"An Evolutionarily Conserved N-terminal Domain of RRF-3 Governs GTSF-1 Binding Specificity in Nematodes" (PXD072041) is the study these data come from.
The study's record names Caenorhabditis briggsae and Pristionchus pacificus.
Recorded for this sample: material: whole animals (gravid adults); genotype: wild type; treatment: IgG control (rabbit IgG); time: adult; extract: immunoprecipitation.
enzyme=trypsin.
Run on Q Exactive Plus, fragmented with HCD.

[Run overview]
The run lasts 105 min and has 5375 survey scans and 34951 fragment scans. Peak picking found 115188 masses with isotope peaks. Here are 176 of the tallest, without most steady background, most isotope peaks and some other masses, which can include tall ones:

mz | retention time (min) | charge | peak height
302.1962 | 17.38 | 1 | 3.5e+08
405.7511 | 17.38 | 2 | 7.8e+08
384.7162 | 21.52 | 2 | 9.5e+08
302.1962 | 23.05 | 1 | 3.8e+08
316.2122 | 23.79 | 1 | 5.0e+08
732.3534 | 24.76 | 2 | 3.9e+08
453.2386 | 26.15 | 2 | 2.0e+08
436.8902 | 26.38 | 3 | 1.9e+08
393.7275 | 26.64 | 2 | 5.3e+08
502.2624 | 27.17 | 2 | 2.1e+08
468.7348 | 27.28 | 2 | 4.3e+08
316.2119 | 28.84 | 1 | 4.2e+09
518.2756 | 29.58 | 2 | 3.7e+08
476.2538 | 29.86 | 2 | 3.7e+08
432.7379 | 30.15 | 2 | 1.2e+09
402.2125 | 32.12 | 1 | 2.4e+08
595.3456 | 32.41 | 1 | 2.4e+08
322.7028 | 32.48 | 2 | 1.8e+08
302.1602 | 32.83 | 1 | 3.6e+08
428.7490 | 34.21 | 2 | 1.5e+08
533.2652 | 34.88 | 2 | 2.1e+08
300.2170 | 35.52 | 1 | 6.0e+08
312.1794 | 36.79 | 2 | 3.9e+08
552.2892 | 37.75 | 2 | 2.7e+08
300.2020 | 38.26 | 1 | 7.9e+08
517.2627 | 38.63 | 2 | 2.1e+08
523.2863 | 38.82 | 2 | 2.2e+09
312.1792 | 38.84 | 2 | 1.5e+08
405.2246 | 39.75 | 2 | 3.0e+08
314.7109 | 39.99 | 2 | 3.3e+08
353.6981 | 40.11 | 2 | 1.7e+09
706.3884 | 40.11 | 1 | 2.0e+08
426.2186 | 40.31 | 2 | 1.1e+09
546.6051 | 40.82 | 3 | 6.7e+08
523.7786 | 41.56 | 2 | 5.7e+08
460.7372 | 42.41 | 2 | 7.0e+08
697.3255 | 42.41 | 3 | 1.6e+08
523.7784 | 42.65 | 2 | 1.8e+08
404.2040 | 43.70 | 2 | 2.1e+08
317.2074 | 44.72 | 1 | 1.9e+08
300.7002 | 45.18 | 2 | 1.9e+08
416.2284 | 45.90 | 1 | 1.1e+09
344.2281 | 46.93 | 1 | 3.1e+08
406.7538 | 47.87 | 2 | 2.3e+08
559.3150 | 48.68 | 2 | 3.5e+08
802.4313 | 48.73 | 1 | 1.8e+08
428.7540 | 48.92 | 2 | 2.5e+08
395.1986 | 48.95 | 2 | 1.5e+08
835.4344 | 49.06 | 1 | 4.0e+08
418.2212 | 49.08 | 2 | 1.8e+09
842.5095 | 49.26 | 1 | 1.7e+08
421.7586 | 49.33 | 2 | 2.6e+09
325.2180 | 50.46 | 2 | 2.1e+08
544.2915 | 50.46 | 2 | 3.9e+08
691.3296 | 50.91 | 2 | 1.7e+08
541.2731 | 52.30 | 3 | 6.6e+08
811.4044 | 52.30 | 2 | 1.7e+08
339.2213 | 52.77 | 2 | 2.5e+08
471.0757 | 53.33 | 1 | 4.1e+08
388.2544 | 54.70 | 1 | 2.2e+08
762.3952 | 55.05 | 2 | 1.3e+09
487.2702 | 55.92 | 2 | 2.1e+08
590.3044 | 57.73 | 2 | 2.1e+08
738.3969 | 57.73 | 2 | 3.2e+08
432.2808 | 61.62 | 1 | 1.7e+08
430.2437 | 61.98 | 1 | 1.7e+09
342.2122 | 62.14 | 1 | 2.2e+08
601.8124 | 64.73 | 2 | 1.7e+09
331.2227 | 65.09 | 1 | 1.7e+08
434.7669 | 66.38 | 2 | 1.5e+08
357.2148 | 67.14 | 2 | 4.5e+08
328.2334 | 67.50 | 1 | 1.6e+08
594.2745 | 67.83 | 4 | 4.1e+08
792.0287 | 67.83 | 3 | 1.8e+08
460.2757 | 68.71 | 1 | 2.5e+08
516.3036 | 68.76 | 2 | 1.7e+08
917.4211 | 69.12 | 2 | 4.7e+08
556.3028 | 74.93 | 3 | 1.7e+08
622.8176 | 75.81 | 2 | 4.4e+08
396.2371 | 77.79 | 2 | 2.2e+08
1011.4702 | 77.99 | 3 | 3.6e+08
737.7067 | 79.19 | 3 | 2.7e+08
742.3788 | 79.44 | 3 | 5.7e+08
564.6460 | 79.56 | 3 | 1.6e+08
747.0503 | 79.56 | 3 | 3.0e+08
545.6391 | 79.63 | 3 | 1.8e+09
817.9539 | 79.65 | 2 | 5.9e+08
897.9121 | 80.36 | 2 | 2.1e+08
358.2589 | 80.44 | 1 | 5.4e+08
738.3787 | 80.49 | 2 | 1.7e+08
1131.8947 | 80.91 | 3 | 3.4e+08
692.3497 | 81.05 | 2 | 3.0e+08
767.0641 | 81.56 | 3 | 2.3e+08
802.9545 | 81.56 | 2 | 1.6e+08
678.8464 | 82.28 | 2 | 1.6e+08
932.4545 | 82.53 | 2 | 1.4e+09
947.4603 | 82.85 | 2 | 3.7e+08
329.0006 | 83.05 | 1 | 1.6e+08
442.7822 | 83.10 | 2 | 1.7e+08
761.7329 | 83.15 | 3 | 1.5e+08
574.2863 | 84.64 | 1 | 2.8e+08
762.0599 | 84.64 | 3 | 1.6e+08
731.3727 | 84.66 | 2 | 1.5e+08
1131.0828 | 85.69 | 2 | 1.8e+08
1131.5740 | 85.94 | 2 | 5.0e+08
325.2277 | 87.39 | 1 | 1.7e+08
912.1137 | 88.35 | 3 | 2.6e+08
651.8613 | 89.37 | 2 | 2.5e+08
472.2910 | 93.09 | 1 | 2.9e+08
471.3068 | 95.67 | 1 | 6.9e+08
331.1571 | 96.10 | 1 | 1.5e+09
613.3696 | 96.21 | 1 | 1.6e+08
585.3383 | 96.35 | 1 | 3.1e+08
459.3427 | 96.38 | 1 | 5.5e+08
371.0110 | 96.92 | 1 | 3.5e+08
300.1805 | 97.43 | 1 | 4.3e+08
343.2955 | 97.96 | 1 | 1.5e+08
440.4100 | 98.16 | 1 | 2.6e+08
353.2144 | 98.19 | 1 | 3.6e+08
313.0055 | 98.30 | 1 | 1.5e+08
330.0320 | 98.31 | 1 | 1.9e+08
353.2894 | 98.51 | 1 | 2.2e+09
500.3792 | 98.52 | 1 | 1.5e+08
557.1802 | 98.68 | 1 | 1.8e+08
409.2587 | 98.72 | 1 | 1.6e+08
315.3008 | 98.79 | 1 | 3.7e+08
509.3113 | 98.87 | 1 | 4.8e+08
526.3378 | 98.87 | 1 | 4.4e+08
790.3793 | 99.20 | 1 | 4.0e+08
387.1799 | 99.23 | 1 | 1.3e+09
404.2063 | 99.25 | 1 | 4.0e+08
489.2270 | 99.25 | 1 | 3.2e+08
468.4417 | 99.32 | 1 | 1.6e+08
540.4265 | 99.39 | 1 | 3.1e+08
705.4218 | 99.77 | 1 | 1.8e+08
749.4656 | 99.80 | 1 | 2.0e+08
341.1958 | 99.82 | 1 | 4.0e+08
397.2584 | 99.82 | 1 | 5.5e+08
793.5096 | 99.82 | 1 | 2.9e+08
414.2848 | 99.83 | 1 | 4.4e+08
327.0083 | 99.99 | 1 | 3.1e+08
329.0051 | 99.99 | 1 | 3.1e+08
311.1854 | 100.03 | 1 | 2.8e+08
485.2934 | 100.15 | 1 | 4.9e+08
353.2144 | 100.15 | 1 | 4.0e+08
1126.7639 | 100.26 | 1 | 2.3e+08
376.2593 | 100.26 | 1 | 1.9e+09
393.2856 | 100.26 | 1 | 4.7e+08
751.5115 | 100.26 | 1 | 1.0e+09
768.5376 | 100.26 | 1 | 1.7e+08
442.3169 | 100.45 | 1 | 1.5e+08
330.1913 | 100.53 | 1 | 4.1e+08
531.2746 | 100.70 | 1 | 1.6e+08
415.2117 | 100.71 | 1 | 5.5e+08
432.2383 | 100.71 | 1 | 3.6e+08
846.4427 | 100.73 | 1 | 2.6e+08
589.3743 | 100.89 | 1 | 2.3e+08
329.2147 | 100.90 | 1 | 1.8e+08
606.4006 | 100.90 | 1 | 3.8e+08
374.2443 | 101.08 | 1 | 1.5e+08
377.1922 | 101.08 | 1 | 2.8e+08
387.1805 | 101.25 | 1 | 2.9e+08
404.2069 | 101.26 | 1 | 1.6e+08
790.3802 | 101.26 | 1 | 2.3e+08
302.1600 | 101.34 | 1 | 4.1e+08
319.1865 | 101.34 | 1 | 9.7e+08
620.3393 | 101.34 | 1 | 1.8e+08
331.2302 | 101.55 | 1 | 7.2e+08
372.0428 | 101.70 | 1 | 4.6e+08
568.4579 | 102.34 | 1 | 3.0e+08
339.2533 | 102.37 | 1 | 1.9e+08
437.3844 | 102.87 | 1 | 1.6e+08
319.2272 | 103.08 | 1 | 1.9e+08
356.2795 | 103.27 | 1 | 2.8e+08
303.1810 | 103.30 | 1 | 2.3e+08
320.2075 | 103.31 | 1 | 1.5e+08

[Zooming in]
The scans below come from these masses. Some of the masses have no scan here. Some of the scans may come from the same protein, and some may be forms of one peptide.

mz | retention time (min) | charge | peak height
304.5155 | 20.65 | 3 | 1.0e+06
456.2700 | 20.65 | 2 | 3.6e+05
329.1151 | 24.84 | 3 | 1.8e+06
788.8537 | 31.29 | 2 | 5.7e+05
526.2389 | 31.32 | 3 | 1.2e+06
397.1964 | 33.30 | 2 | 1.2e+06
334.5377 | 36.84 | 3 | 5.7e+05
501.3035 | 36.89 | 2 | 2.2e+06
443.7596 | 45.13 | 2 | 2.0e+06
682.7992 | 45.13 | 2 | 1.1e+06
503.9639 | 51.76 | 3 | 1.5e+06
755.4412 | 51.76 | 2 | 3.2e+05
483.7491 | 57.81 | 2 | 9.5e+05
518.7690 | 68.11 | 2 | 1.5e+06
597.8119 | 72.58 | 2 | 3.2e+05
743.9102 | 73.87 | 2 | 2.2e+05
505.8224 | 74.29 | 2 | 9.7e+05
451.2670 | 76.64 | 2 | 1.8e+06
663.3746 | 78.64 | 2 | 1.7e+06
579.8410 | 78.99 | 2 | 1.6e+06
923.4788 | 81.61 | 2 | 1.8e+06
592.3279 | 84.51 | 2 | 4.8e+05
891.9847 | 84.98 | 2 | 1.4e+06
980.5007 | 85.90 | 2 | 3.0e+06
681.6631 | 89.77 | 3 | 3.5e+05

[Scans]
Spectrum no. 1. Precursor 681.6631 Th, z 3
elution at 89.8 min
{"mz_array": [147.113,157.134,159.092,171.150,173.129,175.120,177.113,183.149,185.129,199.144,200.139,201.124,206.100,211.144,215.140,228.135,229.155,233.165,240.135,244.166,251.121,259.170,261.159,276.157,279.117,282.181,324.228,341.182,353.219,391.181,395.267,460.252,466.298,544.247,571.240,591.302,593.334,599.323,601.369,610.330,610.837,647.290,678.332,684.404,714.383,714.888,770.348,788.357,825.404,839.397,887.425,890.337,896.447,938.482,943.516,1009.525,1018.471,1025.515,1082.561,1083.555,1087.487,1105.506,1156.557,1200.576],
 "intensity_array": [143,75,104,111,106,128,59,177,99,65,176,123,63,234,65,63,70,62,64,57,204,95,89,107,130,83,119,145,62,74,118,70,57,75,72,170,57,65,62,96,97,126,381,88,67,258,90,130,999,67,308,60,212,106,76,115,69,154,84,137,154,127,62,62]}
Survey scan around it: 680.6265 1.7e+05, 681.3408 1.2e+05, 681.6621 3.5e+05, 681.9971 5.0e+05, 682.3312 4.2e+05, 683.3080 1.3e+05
Leading candidate: TTFDHSVVMSLFSSLDEK (confident)
Assigned peaks: y1 147.11, internal VV-CO 171.15, internal SL-CO 173.13, internal VV 199.14, internal SL 201.12, internal LF-CO 233.17, internal LF 261.16, y2 276.16, y3 391.18, b10-H2O++ 544.25, y5 591.30, y6 678.33, b14++ 770.35, b7 788.36, y7 825.40, b8 887.43, y8 938.48, b9 1018.47, y9 1025.52, b10-H2O 1087.49, b10 1105.51, y10 1156.56, b11-H2O 1200.58

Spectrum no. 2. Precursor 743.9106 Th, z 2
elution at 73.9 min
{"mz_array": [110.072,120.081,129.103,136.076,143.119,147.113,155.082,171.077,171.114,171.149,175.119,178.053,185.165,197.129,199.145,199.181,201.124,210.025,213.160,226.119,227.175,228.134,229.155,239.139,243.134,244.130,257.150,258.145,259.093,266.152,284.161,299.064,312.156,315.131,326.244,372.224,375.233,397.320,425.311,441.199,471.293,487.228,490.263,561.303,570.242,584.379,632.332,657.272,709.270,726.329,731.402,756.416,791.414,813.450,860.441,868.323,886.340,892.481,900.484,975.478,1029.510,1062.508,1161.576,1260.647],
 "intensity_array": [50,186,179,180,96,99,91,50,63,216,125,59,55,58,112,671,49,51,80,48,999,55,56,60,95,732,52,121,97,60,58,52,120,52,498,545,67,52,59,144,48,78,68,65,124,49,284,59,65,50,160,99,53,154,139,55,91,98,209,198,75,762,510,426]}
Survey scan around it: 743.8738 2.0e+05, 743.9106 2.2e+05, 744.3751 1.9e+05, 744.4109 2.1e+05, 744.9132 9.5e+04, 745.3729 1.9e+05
Leading candidate: no peptide assigned

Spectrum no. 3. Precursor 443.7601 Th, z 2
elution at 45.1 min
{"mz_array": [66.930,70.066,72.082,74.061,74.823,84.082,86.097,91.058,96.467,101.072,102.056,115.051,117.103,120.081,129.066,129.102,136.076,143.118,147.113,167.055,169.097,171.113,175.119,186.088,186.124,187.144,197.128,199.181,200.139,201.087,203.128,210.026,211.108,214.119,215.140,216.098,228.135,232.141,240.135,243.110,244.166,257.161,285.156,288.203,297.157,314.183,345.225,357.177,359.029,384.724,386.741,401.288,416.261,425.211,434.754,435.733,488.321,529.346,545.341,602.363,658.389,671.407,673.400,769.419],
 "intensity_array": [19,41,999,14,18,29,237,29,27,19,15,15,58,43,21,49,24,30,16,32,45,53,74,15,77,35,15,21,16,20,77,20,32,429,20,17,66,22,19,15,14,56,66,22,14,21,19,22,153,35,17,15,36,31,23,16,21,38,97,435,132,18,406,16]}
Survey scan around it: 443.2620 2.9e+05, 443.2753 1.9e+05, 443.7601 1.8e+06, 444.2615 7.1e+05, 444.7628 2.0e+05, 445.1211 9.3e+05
Leading candidate: GGVAGGSILR (confident)
Assigned peaks: imm. V 72.08, imm. L/I 86.10, internal AG-CO 101.07, b2 115.05, internal AG 129.07, internal VA-CO 143.12, internal VA 171.11, y1 175.12, internal AGG 186.09, a3 186.12, b3 214.12, internal GVA 228.14, a4 257.16, b4 285.16, y2 288.20, y8++ 386.74, y3 401.29, p-H2O++ 434.75, y4 488.32, y5 545.34, y6 602.36, y7 673.40

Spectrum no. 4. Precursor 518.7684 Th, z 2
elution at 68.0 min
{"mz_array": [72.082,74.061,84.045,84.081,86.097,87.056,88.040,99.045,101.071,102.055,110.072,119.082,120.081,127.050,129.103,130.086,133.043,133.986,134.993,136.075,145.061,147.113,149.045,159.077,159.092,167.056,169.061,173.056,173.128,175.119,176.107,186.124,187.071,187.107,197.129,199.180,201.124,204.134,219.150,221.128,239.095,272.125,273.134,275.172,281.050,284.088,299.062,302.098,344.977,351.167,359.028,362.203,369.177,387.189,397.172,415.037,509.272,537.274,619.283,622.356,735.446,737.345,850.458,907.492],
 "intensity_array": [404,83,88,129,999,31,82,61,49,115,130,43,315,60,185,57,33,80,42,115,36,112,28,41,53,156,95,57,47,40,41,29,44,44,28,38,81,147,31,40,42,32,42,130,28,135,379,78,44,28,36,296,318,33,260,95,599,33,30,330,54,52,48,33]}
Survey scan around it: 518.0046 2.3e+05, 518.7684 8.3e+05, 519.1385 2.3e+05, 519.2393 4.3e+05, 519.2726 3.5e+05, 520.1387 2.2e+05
Leading candidate: EGDLLFSAGK (confident)
Assigned peaks: imm. E-H2O 84.05, imm. K-NH3 84.08, imm. L/I 86.10, imm. D 88.04, a1 102.06, imm. F 120.08, y1-H2O 129.10, y1-NH3 130.09, internal GD-CO 145.06, y1 147.11, a2 159.08, b2-H2O 169.06, internal GD 173.06, y2-H2O 186.12, b2 187.07, y2-NH3 187.11, y2 204.13, y3 275.17, b3-H2O 284.09, b3 302.10, y4 362.20, b4-H2O 397.17, y5 509.27, y6 622.36, y7 735.45, y9 907.49

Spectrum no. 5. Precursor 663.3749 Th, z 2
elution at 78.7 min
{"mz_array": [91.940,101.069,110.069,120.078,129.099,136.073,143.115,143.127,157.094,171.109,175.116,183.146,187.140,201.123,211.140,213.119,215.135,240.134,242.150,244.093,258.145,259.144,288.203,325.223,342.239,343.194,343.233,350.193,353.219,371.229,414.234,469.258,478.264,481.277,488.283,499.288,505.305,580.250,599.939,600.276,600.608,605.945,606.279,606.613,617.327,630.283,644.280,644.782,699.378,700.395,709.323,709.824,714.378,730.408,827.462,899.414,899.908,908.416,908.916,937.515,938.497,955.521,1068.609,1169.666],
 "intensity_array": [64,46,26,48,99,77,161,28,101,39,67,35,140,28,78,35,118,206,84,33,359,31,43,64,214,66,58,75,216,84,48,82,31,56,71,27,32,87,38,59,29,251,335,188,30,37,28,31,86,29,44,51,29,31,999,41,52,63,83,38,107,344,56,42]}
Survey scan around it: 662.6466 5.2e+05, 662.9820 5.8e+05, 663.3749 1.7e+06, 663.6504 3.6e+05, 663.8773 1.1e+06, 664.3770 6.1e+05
Leading candidate: GVTIQPLEAERI (confident)
Assigned peaks: internal VT 201.12, b3-H2O 240.13, internal IQ 242.15, b3 258.15, y2 288.20, a4 343.23, b4-H2O 353.22, b4 371.23, y7++ 414.23, y8-H2O++ 469.26, y8++ 478.26, b5-H2O 481.28, y4 488.28, b5 499.29, y5 617.33, y6 730.41, y7 827.46, y8-H2O 937.52, y8-NH3 938.50, y8 955.52, y9 1068.61

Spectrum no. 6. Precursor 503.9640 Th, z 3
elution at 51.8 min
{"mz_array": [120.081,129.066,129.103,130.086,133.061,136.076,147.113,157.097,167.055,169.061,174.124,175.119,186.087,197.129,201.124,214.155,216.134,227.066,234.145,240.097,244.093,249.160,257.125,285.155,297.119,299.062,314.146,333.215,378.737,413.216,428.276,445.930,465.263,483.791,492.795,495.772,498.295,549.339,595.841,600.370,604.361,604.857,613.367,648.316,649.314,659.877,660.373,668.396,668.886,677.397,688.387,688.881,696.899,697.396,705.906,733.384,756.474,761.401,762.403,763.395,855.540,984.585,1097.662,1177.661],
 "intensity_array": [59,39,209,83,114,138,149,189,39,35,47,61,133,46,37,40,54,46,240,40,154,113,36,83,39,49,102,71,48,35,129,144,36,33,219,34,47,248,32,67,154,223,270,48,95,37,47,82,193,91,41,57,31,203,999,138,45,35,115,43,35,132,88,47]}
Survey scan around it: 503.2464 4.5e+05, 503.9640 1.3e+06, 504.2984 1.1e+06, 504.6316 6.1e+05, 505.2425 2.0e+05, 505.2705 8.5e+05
Leading candidate: VGQQIEVRPGIVSK (confident)
Assigned peaks: a2 129.10, y1-NH3 130.09, y1 147.11, b2 157.10, internal GQ 186.09, y2-H2O 216.13, y2 234.15, internal QQ 257.13, b3 285.16, internal GQQ 314.15, y3 333.22, y7++ 378.74, b4 413.22, y8++ 428.28, y9-H2O++ 483.79, y9++ 492.80, b9-NH3++ 495.77, y10++ 549.34, y6 600.37, y11-H2O++ 604.36, y11-NH3++ 604.86, y11++ 613.37, y12-H2O++ 668.40, y12-NH3++ 668.89, y12++ 677.40, y13-H2O++ 696.90, y13-NH3++ 697.40, y13++ 705.91, y7 756.47, y8 855.54, y9 984.59, y10 1097.66, b11 1177.66

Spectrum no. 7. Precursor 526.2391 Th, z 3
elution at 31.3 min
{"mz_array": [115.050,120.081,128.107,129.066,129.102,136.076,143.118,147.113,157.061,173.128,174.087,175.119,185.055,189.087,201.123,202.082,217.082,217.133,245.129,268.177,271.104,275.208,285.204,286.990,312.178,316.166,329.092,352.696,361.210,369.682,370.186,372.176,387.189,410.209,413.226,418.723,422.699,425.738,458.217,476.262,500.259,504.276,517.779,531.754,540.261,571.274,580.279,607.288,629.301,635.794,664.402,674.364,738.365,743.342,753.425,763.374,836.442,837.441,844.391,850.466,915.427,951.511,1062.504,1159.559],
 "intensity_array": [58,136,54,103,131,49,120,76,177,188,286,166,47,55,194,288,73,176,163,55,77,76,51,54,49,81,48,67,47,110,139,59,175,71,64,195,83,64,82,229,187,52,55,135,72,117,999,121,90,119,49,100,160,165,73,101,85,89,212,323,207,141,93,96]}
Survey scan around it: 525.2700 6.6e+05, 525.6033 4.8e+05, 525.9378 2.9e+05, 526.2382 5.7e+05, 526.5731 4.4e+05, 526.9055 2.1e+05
Leading candidate: NSSEPFATNESTHR (confident)
Assigned peaks: imm. F 120.08, a2 174.09, y1 175.12, b2-NH3 185.06, internal ST 189.09, b2 202.08, internal SE 217.08, internal PF-CO 217.13, internal PF 245.13, b3-H2O 271.10, y2 312.18, internal PFA 316.17, y6++ 372.18, y3 413.23, y7++ 422.70, y8++ 458.22, y4 500.26, y9++ 531.75, y10-H2O++ 571.27, y10++ 580.28, y5 629.30, y11-H2O++ 635.79, y6 743.34, y7 844.39, y8 915.43, y9 1062.50, y10 1159.56

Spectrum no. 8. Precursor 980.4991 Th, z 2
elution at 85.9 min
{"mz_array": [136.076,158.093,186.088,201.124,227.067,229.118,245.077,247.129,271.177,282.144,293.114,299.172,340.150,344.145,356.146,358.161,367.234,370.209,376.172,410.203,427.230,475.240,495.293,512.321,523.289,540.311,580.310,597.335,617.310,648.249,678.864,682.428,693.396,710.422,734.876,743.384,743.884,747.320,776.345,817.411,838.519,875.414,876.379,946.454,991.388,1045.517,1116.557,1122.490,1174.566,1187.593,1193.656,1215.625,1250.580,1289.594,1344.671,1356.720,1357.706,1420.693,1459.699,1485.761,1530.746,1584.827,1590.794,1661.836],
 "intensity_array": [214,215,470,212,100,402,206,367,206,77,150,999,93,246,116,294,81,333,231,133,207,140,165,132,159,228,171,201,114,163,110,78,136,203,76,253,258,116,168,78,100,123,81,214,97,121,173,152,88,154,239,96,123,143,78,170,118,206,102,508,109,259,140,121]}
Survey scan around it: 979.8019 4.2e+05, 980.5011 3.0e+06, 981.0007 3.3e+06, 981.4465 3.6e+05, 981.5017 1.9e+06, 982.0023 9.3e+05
Leading candidate: NALAGLGLKPEEYEVEDL (confident)
Assigned peaks: imm. Y 136.08, a2 158.09, b2 186.09, internal ED-H2O 227.07, y2-H2O 229.12, internal ED 245.08, y2 247.13, a3 271.18, b3-NH3 282.14, internal EY 293.11, b3 299.17, internal VED 344.15, internal PEE 356.15, y3-H2O 358.16, b4 370.21, y3 376.17, b5-NH3 410.20, b5 427.23, y4 475.24, a6 512.32, b6-NH3 523.29, b6 540.31, b7-NH3 580.31, b7 597.34, internal PEEYE 648.25, b13++ 678.86, a8 682.43, b8-NH3 693.40, b8 710.42, b14-NH3++ 734.88, b14++ 743.38, b14++ iso1 743.88, internal PEEYEV 747.32, b9 838.52, y9 1122.49, b12 1193.66, y10 1250.58, b13 1356.72, y12 1420.69, b14 1485.76, b15 1584.83, y14 1590.79, y15 1661.84

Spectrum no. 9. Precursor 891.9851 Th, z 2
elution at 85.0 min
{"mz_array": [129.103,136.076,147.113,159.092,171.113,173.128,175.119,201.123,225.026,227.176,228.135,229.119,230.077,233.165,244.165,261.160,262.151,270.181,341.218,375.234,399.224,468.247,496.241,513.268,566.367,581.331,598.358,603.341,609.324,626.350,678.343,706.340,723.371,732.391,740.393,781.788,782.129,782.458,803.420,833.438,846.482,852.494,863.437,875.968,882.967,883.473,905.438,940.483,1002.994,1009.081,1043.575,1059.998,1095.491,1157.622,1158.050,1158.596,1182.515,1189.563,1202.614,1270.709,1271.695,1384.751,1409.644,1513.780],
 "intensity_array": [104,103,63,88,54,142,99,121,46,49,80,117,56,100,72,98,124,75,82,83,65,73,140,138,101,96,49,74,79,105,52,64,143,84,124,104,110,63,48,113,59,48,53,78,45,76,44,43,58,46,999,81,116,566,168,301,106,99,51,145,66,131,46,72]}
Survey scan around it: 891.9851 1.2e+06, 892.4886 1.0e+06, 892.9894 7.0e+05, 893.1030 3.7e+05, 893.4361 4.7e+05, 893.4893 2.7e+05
Leading candidate: IGVENLNPLTEEVISR (confident)
Assigned peaks: b2 171.11, internal IS-CO 173.13, y1 175.12, internal IS 201.12, internal NL 228.14, internal VE 229.12, y2 262.15, b3 270.18, y3 375.23, b4 399.22, b5-NH3 496.24, b5 513.27, a6 598.36, y5 603.34, b6-NH3 609.32, b6 626.35, b7-NH3 723.37, y6 732.39, b7 740.39, y7 833.44, p-H2O++ 882.97, p-NH3++ 883.47, y9 1043.58, y10 1157.62, y11 1270.71, y12 1384.75, y13 1513.78

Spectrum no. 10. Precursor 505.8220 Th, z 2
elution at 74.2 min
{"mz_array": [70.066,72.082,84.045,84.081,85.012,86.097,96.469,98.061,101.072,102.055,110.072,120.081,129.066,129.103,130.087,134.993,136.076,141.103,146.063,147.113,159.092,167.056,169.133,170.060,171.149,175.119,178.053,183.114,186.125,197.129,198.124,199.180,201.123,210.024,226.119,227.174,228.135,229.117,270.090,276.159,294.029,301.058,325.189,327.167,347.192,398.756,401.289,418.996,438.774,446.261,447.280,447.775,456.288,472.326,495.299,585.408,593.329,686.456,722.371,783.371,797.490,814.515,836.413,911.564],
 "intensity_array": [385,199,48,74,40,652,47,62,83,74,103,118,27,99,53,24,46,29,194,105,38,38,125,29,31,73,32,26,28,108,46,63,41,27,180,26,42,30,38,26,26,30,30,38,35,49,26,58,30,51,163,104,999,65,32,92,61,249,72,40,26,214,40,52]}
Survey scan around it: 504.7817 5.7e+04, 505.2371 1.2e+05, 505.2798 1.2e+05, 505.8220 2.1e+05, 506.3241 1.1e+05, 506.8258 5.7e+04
Leading candidate: VPQTLAILR (confident)
Assigned peaks: imm. P 70.07, imm. V 72.08, imm. Q-NH3 84.05, imm. L/I 86.10, imm. Q 101.07, a2 169.13, y1 175.12, b2 197.13, internal PQ-CO 198.12, internal IL-CO 199.18, internal PQ 226.12, internal IL 227.17, b3 325.19, internal PQT 327.17, y7-H2O++ 398.76, y3 401.29, y8-H2O++ 447.28, y8-NH3++ 447.78, y8++ 456.29, y4 472.33, y5 585.41, b6-NH3 593.33, y6 686.46, y7-NH3 797.49, y7 814.52, y8 911.56

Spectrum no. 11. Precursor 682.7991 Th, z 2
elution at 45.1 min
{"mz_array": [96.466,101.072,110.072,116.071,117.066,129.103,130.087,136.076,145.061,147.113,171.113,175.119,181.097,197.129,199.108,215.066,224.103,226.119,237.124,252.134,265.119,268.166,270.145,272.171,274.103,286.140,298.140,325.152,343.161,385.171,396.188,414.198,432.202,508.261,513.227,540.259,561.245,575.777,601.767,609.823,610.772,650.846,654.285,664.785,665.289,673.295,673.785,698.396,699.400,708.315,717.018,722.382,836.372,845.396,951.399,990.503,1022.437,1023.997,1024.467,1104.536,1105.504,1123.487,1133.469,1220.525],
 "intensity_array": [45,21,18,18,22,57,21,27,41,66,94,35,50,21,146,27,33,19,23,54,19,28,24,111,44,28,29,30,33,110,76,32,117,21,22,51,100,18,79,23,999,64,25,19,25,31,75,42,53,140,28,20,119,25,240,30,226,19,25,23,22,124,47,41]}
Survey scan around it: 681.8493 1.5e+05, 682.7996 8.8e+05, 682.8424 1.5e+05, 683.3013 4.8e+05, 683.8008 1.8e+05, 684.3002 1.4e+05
Leading candidate: GSPTADQFEC[Carbamidomethyl]PR (confident)
Assigned peaks: imm. Q 101.07, a2 117.07, b2 145.06, internal PT-CO 171.11, y1 175.12, internal PT-H2O 181.10, internal PT 199.11, b3-H2O 224.10, internal PTA-H2O 252.13, internal PTA 270.15, y2 272.17, internal SPT 286.14, b4-H2O 325.15, b4 343.16, internal PTAD 385.17, b5-H2O 396.19, b5 414.20, y3 432.20, internal PTADQ 513.23, y4 561.25, y10-H2O++ 601.77, y10++ 610.77, y11++ 654.29, y5 708.32, y6 836.37, y7 951.40, y8 1022.44, y9 1123.49

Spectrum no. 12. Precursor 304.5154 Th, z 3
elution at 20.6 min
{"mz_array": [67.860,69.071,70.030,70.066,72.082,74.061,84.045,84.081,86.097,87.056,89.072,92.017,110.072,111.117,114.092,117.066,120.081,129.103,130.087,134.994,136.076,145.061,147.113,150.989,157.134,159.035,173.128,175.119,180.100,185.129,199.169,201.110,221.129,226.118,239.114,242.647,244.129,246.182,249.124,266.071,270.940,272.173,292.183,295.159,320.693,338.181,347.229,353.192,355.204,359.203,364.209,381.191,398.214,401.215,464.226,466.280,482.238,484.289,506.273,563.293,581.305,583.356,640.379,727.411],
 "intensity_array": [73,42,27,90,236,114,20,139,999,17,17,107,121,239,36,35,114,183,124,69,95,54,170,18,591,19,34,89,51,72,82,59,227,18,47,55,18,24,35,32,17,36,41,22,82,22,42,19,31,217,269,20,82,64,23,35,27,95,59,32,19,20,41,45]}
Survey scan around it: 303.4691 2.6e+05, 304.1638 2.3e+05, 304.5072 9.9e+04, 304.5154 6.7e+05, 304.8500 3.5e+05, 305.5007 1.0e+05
Leading candidate: AISGVHTVK (confident)
Assigned peaks: imm. V 72.08, y1++ 74.06, imm. K-NH3 84.08, imm. L/I 86.10, imm. H 110.07, internal SG-CO 117.07, y1-H2O 129.10, y1-NH3 130.09, internal SG 145.06, y1 147.11, a2 157.13, b2 185.13, internal SGV-H2O 226.12, internal HT 239.11, y4++ 242.65, internal SGV 244.13, y2 246.18, y5++ 292.18, y6++ 320.69, internal VHT 338.18, y3 347.23, y7-H2O++ 355.20, y7++ 364.21, internal SGVH 381.19, y4-H2O 466.28, y4 484.29, y5 583.36, y6 640.38, y7 727.41

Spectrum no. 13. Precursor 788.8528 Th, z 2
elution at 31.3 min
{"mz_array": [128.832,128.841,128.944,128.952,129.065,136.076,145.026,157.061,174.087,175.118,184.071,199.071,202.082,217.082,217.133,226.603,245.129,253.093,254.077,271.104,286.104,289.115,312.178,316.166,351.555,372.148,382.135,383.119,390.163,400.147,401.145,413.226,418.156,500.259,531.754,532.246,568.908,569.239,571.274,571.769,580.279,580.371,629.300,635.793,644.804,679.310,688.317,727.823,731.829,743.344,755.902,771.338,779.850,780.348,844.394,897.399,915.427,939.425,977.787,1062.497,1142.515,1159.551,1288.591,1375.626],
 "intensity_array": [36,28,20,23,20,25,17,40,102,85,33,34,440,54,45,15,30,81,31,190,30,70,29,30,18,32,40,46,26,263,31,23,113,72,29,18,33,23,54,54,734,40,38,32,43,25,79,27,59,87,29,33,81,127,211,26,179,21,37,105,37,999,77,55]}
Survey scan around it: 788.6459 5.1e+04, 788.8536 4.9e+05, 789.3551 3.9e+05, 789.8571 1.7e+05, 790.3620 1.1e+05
Same neutral mass as scan 7, at another charge and at about the same time. The peaks in common include that scan's y5, y6, y7, y8, y9, y9++, y10 and y10++.
Leading candidate: NSSEPFATNESTHR (confident)
Assigned peaks: a2 174.09, y1 175.12, b2-H2O 184.07, internal SE-H2O 199.07, b2 202.08, internal SE 217.08, internal PF-CO 217.13, internal PF 245.13, b3-H2O 271.10, b3 289.12, y2 312.18, internal PFA 316.17, a4 390.16, b4-H2O 400.15, y3 413.23, b4 418.16, y4 500.26, y9++ 531.75, y10-H2O++ 571.27, y10-NH3++ 571.77, y10++ 580.28, y5 629.30, y11-H2O++ 635.79, y11++ 644.80, y12-H2O++ 679.31, y12++ 688.32, y13++ 731.83, y6 743.34, p-H2O++ 779.85, p-H2O++ iso1 780.35, y7 844.39, y8 915.43, y9 1062.50, y10-NH3 1142.52, y10 1159.55, y11 1288.59, y12 1375.63

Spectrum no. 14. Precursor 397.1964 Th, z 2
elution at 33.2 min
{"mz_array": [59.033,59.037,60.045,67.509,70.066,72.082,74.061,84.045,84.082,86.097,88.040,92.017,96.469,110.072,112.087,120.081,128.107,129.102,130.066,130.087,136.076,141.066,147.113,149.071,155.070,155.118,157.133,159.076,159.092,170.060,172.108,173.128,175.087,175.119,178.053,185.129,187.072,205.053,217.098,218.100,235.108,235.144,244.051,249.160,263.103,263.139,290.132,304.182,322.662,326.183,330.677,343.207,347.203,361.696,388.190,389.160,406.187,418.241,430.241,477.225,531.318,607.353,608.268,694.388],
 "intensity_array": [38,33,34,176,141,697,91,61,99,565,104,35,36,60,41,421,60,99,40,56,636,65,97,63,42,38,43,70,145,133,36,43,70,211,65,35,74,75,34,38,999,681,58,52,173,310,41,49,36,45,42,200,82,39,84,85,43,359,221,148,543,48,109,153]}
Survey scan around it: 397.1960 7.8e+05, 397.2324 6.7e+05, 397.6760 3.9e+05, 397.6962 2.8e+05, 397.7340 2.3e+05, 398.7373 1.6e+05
Leading candidate: DFTSPAR (possible)
Assigned peaks: imm. S 60.05, imm. P 70.07, imm. T 74.06, a1 88.04, imm. R-NH3 112.09, imm. F 120.08, y1 175.12, a2 235.11, b2 263.10, y3-NH3 326.18, y6-H2O++ 330.68, y3 343.21, p-H2O++ 388.19, y4 430.24

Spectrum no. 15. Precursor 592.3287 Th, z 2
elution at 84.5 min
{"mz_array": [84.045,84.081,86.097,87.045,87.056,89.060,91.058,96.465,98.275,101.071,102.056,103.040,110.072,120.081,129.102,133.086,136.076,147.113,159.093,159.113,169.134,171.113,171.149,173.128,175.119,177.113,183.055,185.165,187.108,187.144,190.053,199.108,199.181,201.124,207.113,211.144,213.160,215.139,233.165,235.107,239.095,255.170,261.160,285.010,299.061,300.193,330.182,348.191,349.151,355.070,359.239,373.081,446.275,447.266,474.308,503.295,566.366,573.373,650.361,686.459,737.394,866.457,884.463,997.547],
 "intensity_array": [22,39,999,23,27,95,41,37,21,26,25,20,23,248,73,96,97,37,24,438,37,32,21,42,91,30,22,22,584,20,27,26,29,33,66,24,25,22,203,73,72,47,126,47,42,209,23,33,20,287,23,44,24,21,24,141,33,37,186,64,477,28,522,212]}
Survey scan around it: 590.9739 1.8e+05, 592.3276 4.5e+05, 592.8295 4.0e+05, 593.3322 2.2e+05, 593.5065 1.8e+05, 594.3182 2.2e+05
Leading candidate: SVIFSFGSIAR (confident)
Assigned peaks: imm. L/I 86.10, imm. F 120.08, a2 159.11, internal SI-CO 173.13, y1 175.12, internal VI-CO 185.17, b2 187.11, internal SI 201.12, internal FS-CO 207.11, internal VI 213.16, internal IF-CO 233.17, internal FS 235.11, internal IF 261.16, b3 300.19, internal IFS-H2O 330.18, internal IFS 348.19, y3 359.24, y4 446.28, b4 447.27, y5 503.30, y6 650.36, y7 737.39, y8-H2O 866.46, y8 884.46, y9 997.55

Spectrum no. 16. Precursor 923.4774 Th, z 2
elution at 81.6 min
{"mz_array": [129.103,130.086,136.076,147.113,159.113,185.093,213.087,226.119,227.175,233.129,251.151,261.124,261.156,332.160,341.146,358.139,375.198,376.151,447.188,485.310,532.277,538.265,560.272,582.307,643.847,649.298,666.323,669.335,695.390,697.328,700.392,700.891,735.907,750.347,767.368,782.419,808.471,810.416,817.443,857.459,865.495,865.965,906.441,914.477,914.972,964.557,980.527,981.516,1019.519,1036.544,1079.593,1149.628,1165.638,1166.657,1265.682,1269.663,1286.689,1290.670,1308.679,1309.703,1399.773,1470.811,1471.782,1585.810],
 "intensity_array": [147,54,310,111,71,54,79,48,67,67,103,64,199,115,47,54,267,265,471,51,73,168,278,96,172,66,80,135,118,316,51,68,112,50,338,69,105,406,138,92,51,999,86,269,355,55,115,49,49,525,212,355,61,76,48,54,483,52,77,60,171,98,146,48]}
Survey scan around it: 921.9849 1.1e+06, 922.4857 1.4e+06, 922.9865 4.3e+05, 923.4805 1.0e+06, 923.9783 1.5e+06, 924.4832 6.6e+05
Leading candidate: DPYALHLLGVTQYNNK (confident)
Assigned peaks: y1-H2O 129.10, y1-NH3 130.09, imm. Y 136.08, y1 147.11, a2 185.09, b2 213.09, internal LL 227.18, internal PY-CO 233.13, internal LH 251.15, internal PY 261.12, y2 261.16, internal PYA 332.16, b3-H2O 358.14, y3 375.20, b3 376.15, b4 447.19, a5 532.28, y4 538.27, b5 560.27, internal PYALH 582.31, y11++ 643.85, y5-NH3 649.30, y5 666.32, a6 669.34, internal PYALHL 695.39, b6 697.33, y12++ 700.39, y12++ iso1 700.89, y13++ 735.91, y6-NH3 750.35, y6 767.37, a7 782.42, b7 810.42, y14++ 817.44, y15-NH3++ 857.46, y15++ 865.97, y8-NH3 906.44, p-H2O++ 914.48, p-NH3++ 914.97, b9 980.53, y9-NH3 1019.52, y9 1036.54, b10 1079.59, y10 1149.63, y11-NH3 1269.66, y11 1286.69, y12 1399.77, y13 1470.81, b14 1585.81

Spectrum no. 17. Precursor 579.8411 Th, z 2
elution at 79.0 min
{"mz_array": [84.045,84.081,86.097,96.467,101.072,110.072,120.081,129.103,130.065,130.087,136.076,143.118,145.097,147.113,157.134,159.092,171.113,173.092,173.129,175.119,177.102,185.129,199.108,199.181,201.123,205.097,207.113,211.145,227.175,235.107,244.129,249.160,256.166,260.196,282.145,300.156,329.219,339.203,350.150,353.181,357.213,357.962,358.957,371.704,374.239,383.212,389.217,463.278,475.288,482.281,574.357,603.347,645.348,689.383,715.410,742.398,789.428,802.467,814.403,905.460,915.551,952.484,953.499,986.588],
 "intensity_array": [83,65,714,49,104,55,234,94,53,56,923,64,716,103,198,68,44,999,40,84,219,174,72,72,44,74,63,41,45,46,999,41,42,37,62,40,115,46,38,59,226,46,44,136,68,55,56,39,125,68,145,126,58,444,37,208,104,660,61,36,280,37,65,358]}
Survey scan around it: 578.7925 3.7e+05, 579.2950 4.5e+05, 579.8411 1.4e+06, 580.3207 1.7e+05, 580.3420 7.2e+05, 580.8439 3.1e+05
Leading candidate: TAALLDVTNLK (confident)
Assigned peaks: imm. K-NH3 84.08, imm. L/I 86.10, y1-H2O 129.10, y1-NH3 130.09, a2 145.10, y1 147.11, internal AL-CO 157.13, b2 173.09, internal VT-CO 173.13, internal AL 185.13, internal LL-CO 199.18, internal VT 201.12, internal LL 227.18, b3 244.13, internal AAL 256.17, y2 260.20, a4 329.22, b4-H2O 339.20, b4 357.21, y3 374.24, y4 475.29, y5 574.36, y6 689.38, y7 802.47, y8 915.55, y9 986.59

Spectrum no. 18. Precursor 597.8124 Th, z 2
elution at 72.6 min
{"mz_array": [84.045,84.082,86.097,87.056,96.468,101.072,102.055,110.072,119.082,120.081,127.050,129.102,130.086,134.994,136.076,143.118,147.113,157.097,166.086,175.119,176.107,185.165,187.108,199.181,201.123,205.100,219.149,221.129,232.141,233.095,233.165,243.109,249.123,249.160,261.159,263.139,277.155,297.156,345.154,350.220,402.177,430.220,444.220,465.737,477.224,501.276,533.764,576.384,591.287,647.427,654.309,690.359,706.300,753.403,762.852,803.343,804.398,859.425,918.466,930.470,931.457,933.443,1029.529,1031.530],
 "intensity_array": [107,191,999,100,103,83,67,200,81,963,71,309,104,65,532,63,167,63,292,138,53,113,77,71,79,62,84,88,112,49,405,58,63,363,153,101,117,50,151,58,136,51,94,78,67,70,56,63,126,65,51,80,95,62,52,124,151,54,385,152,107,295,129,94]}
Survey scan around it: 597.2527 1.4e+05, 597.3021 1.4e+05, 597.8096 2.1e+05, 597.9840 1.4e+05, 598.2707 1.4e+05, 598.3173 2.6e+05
Leading candidate: unassigned

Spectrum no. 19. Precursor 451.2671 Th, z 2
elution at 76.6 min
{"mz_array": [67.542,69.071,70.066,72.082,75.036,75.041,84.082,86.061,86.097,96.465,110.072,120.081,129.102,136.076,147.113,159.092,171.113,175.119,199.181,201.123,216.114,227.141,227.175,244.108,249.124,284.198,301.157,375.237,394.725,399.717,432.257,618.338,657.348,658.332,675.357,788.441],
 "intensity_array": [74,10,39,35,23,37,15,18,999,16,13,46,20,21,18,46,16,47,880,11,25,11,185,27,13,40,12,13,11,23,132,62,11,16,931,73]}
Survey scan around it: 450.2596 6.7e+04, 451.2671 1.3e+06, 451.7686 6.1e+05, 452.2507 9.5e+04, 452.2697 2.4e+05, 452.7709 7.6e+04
Leading candidate: LIGWGSIR (confident)
Assigned peaks: imm. L/I 86.10, imm. W 159.09, internal IG 171.11, y1 175.12, a2 199.18, internal SI 201.12, internal GW-CO 216.11, b2 227.18, internal GW 244.11, b3 284.20, y5-NH3++ 301.16, y3 375.24, y7++ 394.73, y4 432.26, y5 618.34, y6-H2O 657.35, y6-NH3 658.33, y6 675.36, y7 788.44

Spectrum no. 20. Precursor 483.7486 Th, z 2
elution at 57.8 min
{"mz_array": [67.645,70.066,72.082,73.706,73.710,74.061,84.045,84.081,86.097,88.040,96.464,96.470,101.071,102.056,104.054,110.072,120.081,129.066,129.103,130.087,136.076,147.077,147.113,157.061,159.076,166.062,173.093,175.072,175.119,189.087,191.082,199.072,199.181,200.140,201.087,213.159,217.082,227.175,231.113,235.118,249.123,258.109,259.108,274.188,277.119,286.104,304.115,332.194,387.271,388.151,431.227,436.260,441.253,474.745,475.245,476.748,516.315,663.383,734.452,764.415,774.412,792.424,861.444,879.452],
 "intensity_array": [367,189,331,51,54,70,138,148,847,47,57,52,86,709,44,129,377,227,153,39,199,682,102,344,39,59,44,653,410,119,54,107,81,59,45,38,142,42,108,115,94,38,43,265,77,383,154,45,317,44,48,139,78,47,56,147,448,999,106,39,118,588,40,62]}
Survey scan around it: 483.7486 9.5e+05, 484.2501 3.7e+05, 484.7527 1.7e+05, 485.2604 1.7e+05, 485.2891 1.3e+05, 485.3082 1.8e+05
Leading candidate: SSEFEIVR (confident)
Assigned peaks: imm. V 72.08, imm. E-H2O 84.05, imm. L/I 86.10, imm. E 102.06, imm. F 120.08, a2 147.08, b2-H2O 157.06, b2 175.07, y1 175.12, internal SE-CO 189.09, internal SE-H2O 199.07, internal IV 213.16, internal SE 217.08, internal EF-CO 249.12, internal EF-H2O 259.11, y2 274.19, internal EF 277.12, b3-H2O 286.10, b3 304.12, y5++ 332.19, y3 387.27, y7-H2O++ 431.23, p-H2O++ 474.75, p-H2O++ iso1 475.25, y4 516.32, y5 663.38, y6-H2O 774.41, y6 792.42, y7-H2O 861.44, y7 879.45

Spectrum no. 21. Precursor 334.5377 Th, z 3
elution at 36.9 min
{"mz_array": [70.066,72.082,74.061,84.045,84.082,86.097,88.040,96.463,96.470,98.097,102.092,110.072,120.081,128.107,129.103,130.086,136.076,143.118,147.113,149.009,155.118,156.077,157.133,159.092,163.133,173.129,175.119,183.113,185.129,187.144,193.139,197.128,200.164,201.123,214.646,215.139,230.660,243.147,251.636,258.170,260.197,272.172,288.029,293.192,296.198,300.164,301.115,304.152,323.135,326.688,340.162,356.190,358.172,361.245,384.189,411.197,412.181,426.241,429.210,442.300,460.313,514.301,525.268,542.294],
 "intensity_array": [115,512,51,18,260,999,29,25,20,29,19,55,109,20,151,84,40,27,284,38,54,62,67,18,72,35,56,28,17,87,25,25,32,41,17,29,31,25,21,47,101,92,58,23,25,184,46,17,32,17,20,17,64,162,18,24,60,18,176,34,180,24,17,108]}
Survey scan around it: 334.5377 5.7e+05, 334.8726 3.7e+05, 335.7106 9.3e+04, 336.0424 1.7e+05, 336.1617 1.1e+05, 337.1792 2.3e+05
Leading candidate: KNDAIVTLK (confident)
Assigned peaks: imm. V 72.08, y1++ 74.06, imm. K-NH3 84.08, imm. L/I 86.10, imm. D 88.04, y1-H2O 129.10, y1-NH3 130.09, y1 147.11, internal AI-CO 157.13, internal VT-CO 173.13, internal VT-H2O 183.11, internal AI 185.13, internal TL-CO 187.14, internal TL-H2O 197.13, internal VT 201.12, internal TL 215.14, y4++ 230.66, b2 243.15, y2 260.20, internal NDA 301.12, b3-H2O 340.16, b3 358.17, y3 361.25, b4-H2O 411.20, b4-NH3 412.18, b4 429.21, y4-H2O 442.30, y4 460.31, a5 514.30, b5-NH3 525.27, b5 542.29

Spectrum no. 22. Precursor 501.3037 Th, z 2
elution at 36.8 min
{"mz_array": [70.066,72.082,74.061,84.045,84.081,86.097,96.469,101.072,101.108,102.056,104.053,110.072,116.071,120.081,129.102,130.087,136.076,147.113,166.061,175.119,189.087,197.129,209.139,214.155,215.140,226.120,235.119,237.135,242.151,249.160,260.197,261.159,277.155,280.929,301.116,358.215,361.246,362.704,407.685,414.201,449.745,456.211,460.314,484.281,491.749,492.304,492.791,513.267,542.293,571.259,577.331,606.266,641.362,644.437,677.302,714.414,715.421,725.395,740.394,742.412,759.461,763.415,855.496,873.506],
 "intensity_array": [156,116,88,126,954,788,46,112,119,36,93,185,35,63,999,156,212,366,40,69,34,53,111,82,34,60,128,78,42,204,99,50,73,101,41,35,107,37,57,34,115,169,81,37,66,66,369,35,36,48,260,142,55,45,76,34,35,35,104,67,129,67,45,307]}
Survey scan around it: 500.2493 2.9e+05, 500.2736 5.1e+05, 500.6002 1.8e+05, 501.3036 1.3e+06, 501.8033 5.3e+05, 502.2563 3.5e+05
The same neutral mass as scan 21, in a different charge state and at about the same time. Shared peaks include scan 21's b5, y1, y2, y3 and y4.
Leading candidate: KNDAIVTLK (confident)
Assigned peaks: imm. V 72.08, imm. T 74.06, imm. K-NH3 84.08, imm. L/I 86.10, a1 101.11, y1-H2O 129.10, y1-NH3 130.09, y1 147.11, b2-NH3 226.12, y2 260.20, internal NDA 301.12, y3 361.25, b7-H2O++ 362.70, internal NDAI 414.20, y4 460.31, p-H2O++ 492.30, p-NH3++ 492.79, b5 542.29, b6 641.36, y6 644.44, a7 714.41, b7 742.41, y7 759.46, b8 855.50, y8 873.51

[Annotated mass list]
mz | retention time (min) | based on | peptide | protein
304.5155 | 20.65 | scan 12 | AISGVHTVK | protein-synthesizing GTPase (A0A8R1YKE3)
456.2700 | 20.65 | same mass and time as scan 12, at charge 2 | AISGVHTVK | protein-synthesizing GTPase (A0A8R1YKE3)
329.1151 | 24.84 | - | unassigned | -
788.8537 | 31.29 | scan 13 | NSSEPFATNESTHR | Eukaryotic translation initiation factor 3 subunit I (A0A2A6BLE7)
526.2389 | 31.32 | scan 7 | NSSEPFATNESTHR | Eukaryotic translation initiation factor 3 subunit I (A0A2A6BLE7)
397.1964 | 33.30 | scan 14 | DFTSPAR (only a guess) | protein-synthesizing GTPase (A0A8R1YKE3), if the peptide is right
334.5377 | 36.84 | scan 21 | KNDAIVTLK | Tetratricopeptide repeat-containing protein (A0A2A6CA70)
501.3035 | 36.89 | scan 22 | KNDAIVTLK | Tetratricopeptide repeat-containing protein (A0A2A6CA70)
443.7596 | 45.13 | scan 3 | GGVAGGSILR | protein-synthesizing GTPase (A0A8R1YKE3)
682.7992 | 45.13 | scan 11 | GSPTADQFEC[Carbamidomethyl]PR | protein-synthesizing GTPase (A0A8R1YKE3)
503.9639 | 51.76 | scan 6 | VGQQIEVRPGIVSK | protein-synthesizing GTPase (A0A8R1YKE3)
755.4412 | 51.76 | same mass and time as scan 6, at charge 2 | VGQQIEVRPGIVSK | protein-synthesizing GTPase (A0A8R1YKE3)
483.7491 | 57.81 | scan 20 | SSEFEIVR | Arp-1 (A0A2A6B8Y6)
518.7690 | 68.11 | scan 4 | EGDLLFSAGK | Eukaryotic translation initiation factor 3 subunit I (A0A2A6BLE7)
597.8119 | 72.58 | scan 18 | unassigned | -
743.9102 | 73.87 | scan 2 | unassigned | -
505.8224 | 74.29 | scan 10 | VPQTLAILR | Glutathione S-transferase (A0A454XTS3)
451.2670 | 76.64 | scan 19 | LIGWGSIR | protein-synthesizing GTPase (A0A8R1YKE3)
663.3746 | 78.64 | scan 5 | GVTIQPLEAERI | protein-synthesizing GTPase (A0A8R1YKE3)
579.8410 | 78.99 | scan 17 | TAALLDVTNLK | Eukaryotic translation initiation factor 3 subunit I (A0A2A6BLE7)
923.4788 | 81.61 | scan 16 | DPYALHLLGVTQYNNK | Tetratricopeptide repeat-containing protein (A0A2A6CA70)
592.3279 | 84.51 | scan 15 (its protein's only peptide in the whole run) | SVIFSFGSIAR | glucuronosyltransferase (A0A2A6CYQ6) (rests on one peptide)
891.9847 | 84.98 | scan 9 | IGVENLNPLTEEVISR | protein-synthesizing GTPase (A0A8R1YKE3)
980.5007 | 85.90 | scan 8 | NALAGLGLKPEEYEVEDL | Tetratricopeptide repeat-containing protein (A0A2A6CA70)
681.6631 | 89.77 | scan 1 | TTFDHSVVMSLFSSLDEK | Eukaryotic translation initiation factor 3 subunit I (A0A2A6BLE7)

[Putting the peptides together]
- Scans 1, 4, 7, 13 and 17: 4 peptides of Eukaryotic translation initiation factor 3 subunit I (WBGene00108158, A0A2A6BLE7, Pristionchus pacificus). These scans cover residues 21-30, 143-160, 177-190 and 213-223 of its 327 residues.
- Scans 3, 5, 6, 9, 11, 12 and 19: 7 peptides of protein-synthesizing GTPase (WBGene00117807, A0A8R1YKE3, Pristionchus pacificus). These scans cover residues 21-36, 58-66, 104-115, 274-283, 288-301, 451-458 and 460-471 of its 471 residues. Scan 14 may belong here too.
- Scans 8, 16, 21 and 22: 3 peptides of Tetratricopeptide repeat-containing protein (WBGene00118401, A0A2A6CA70, Pristionchus pacificus). These scans cover residues 296-311, 348-356 and 377-394 of its 394 residues.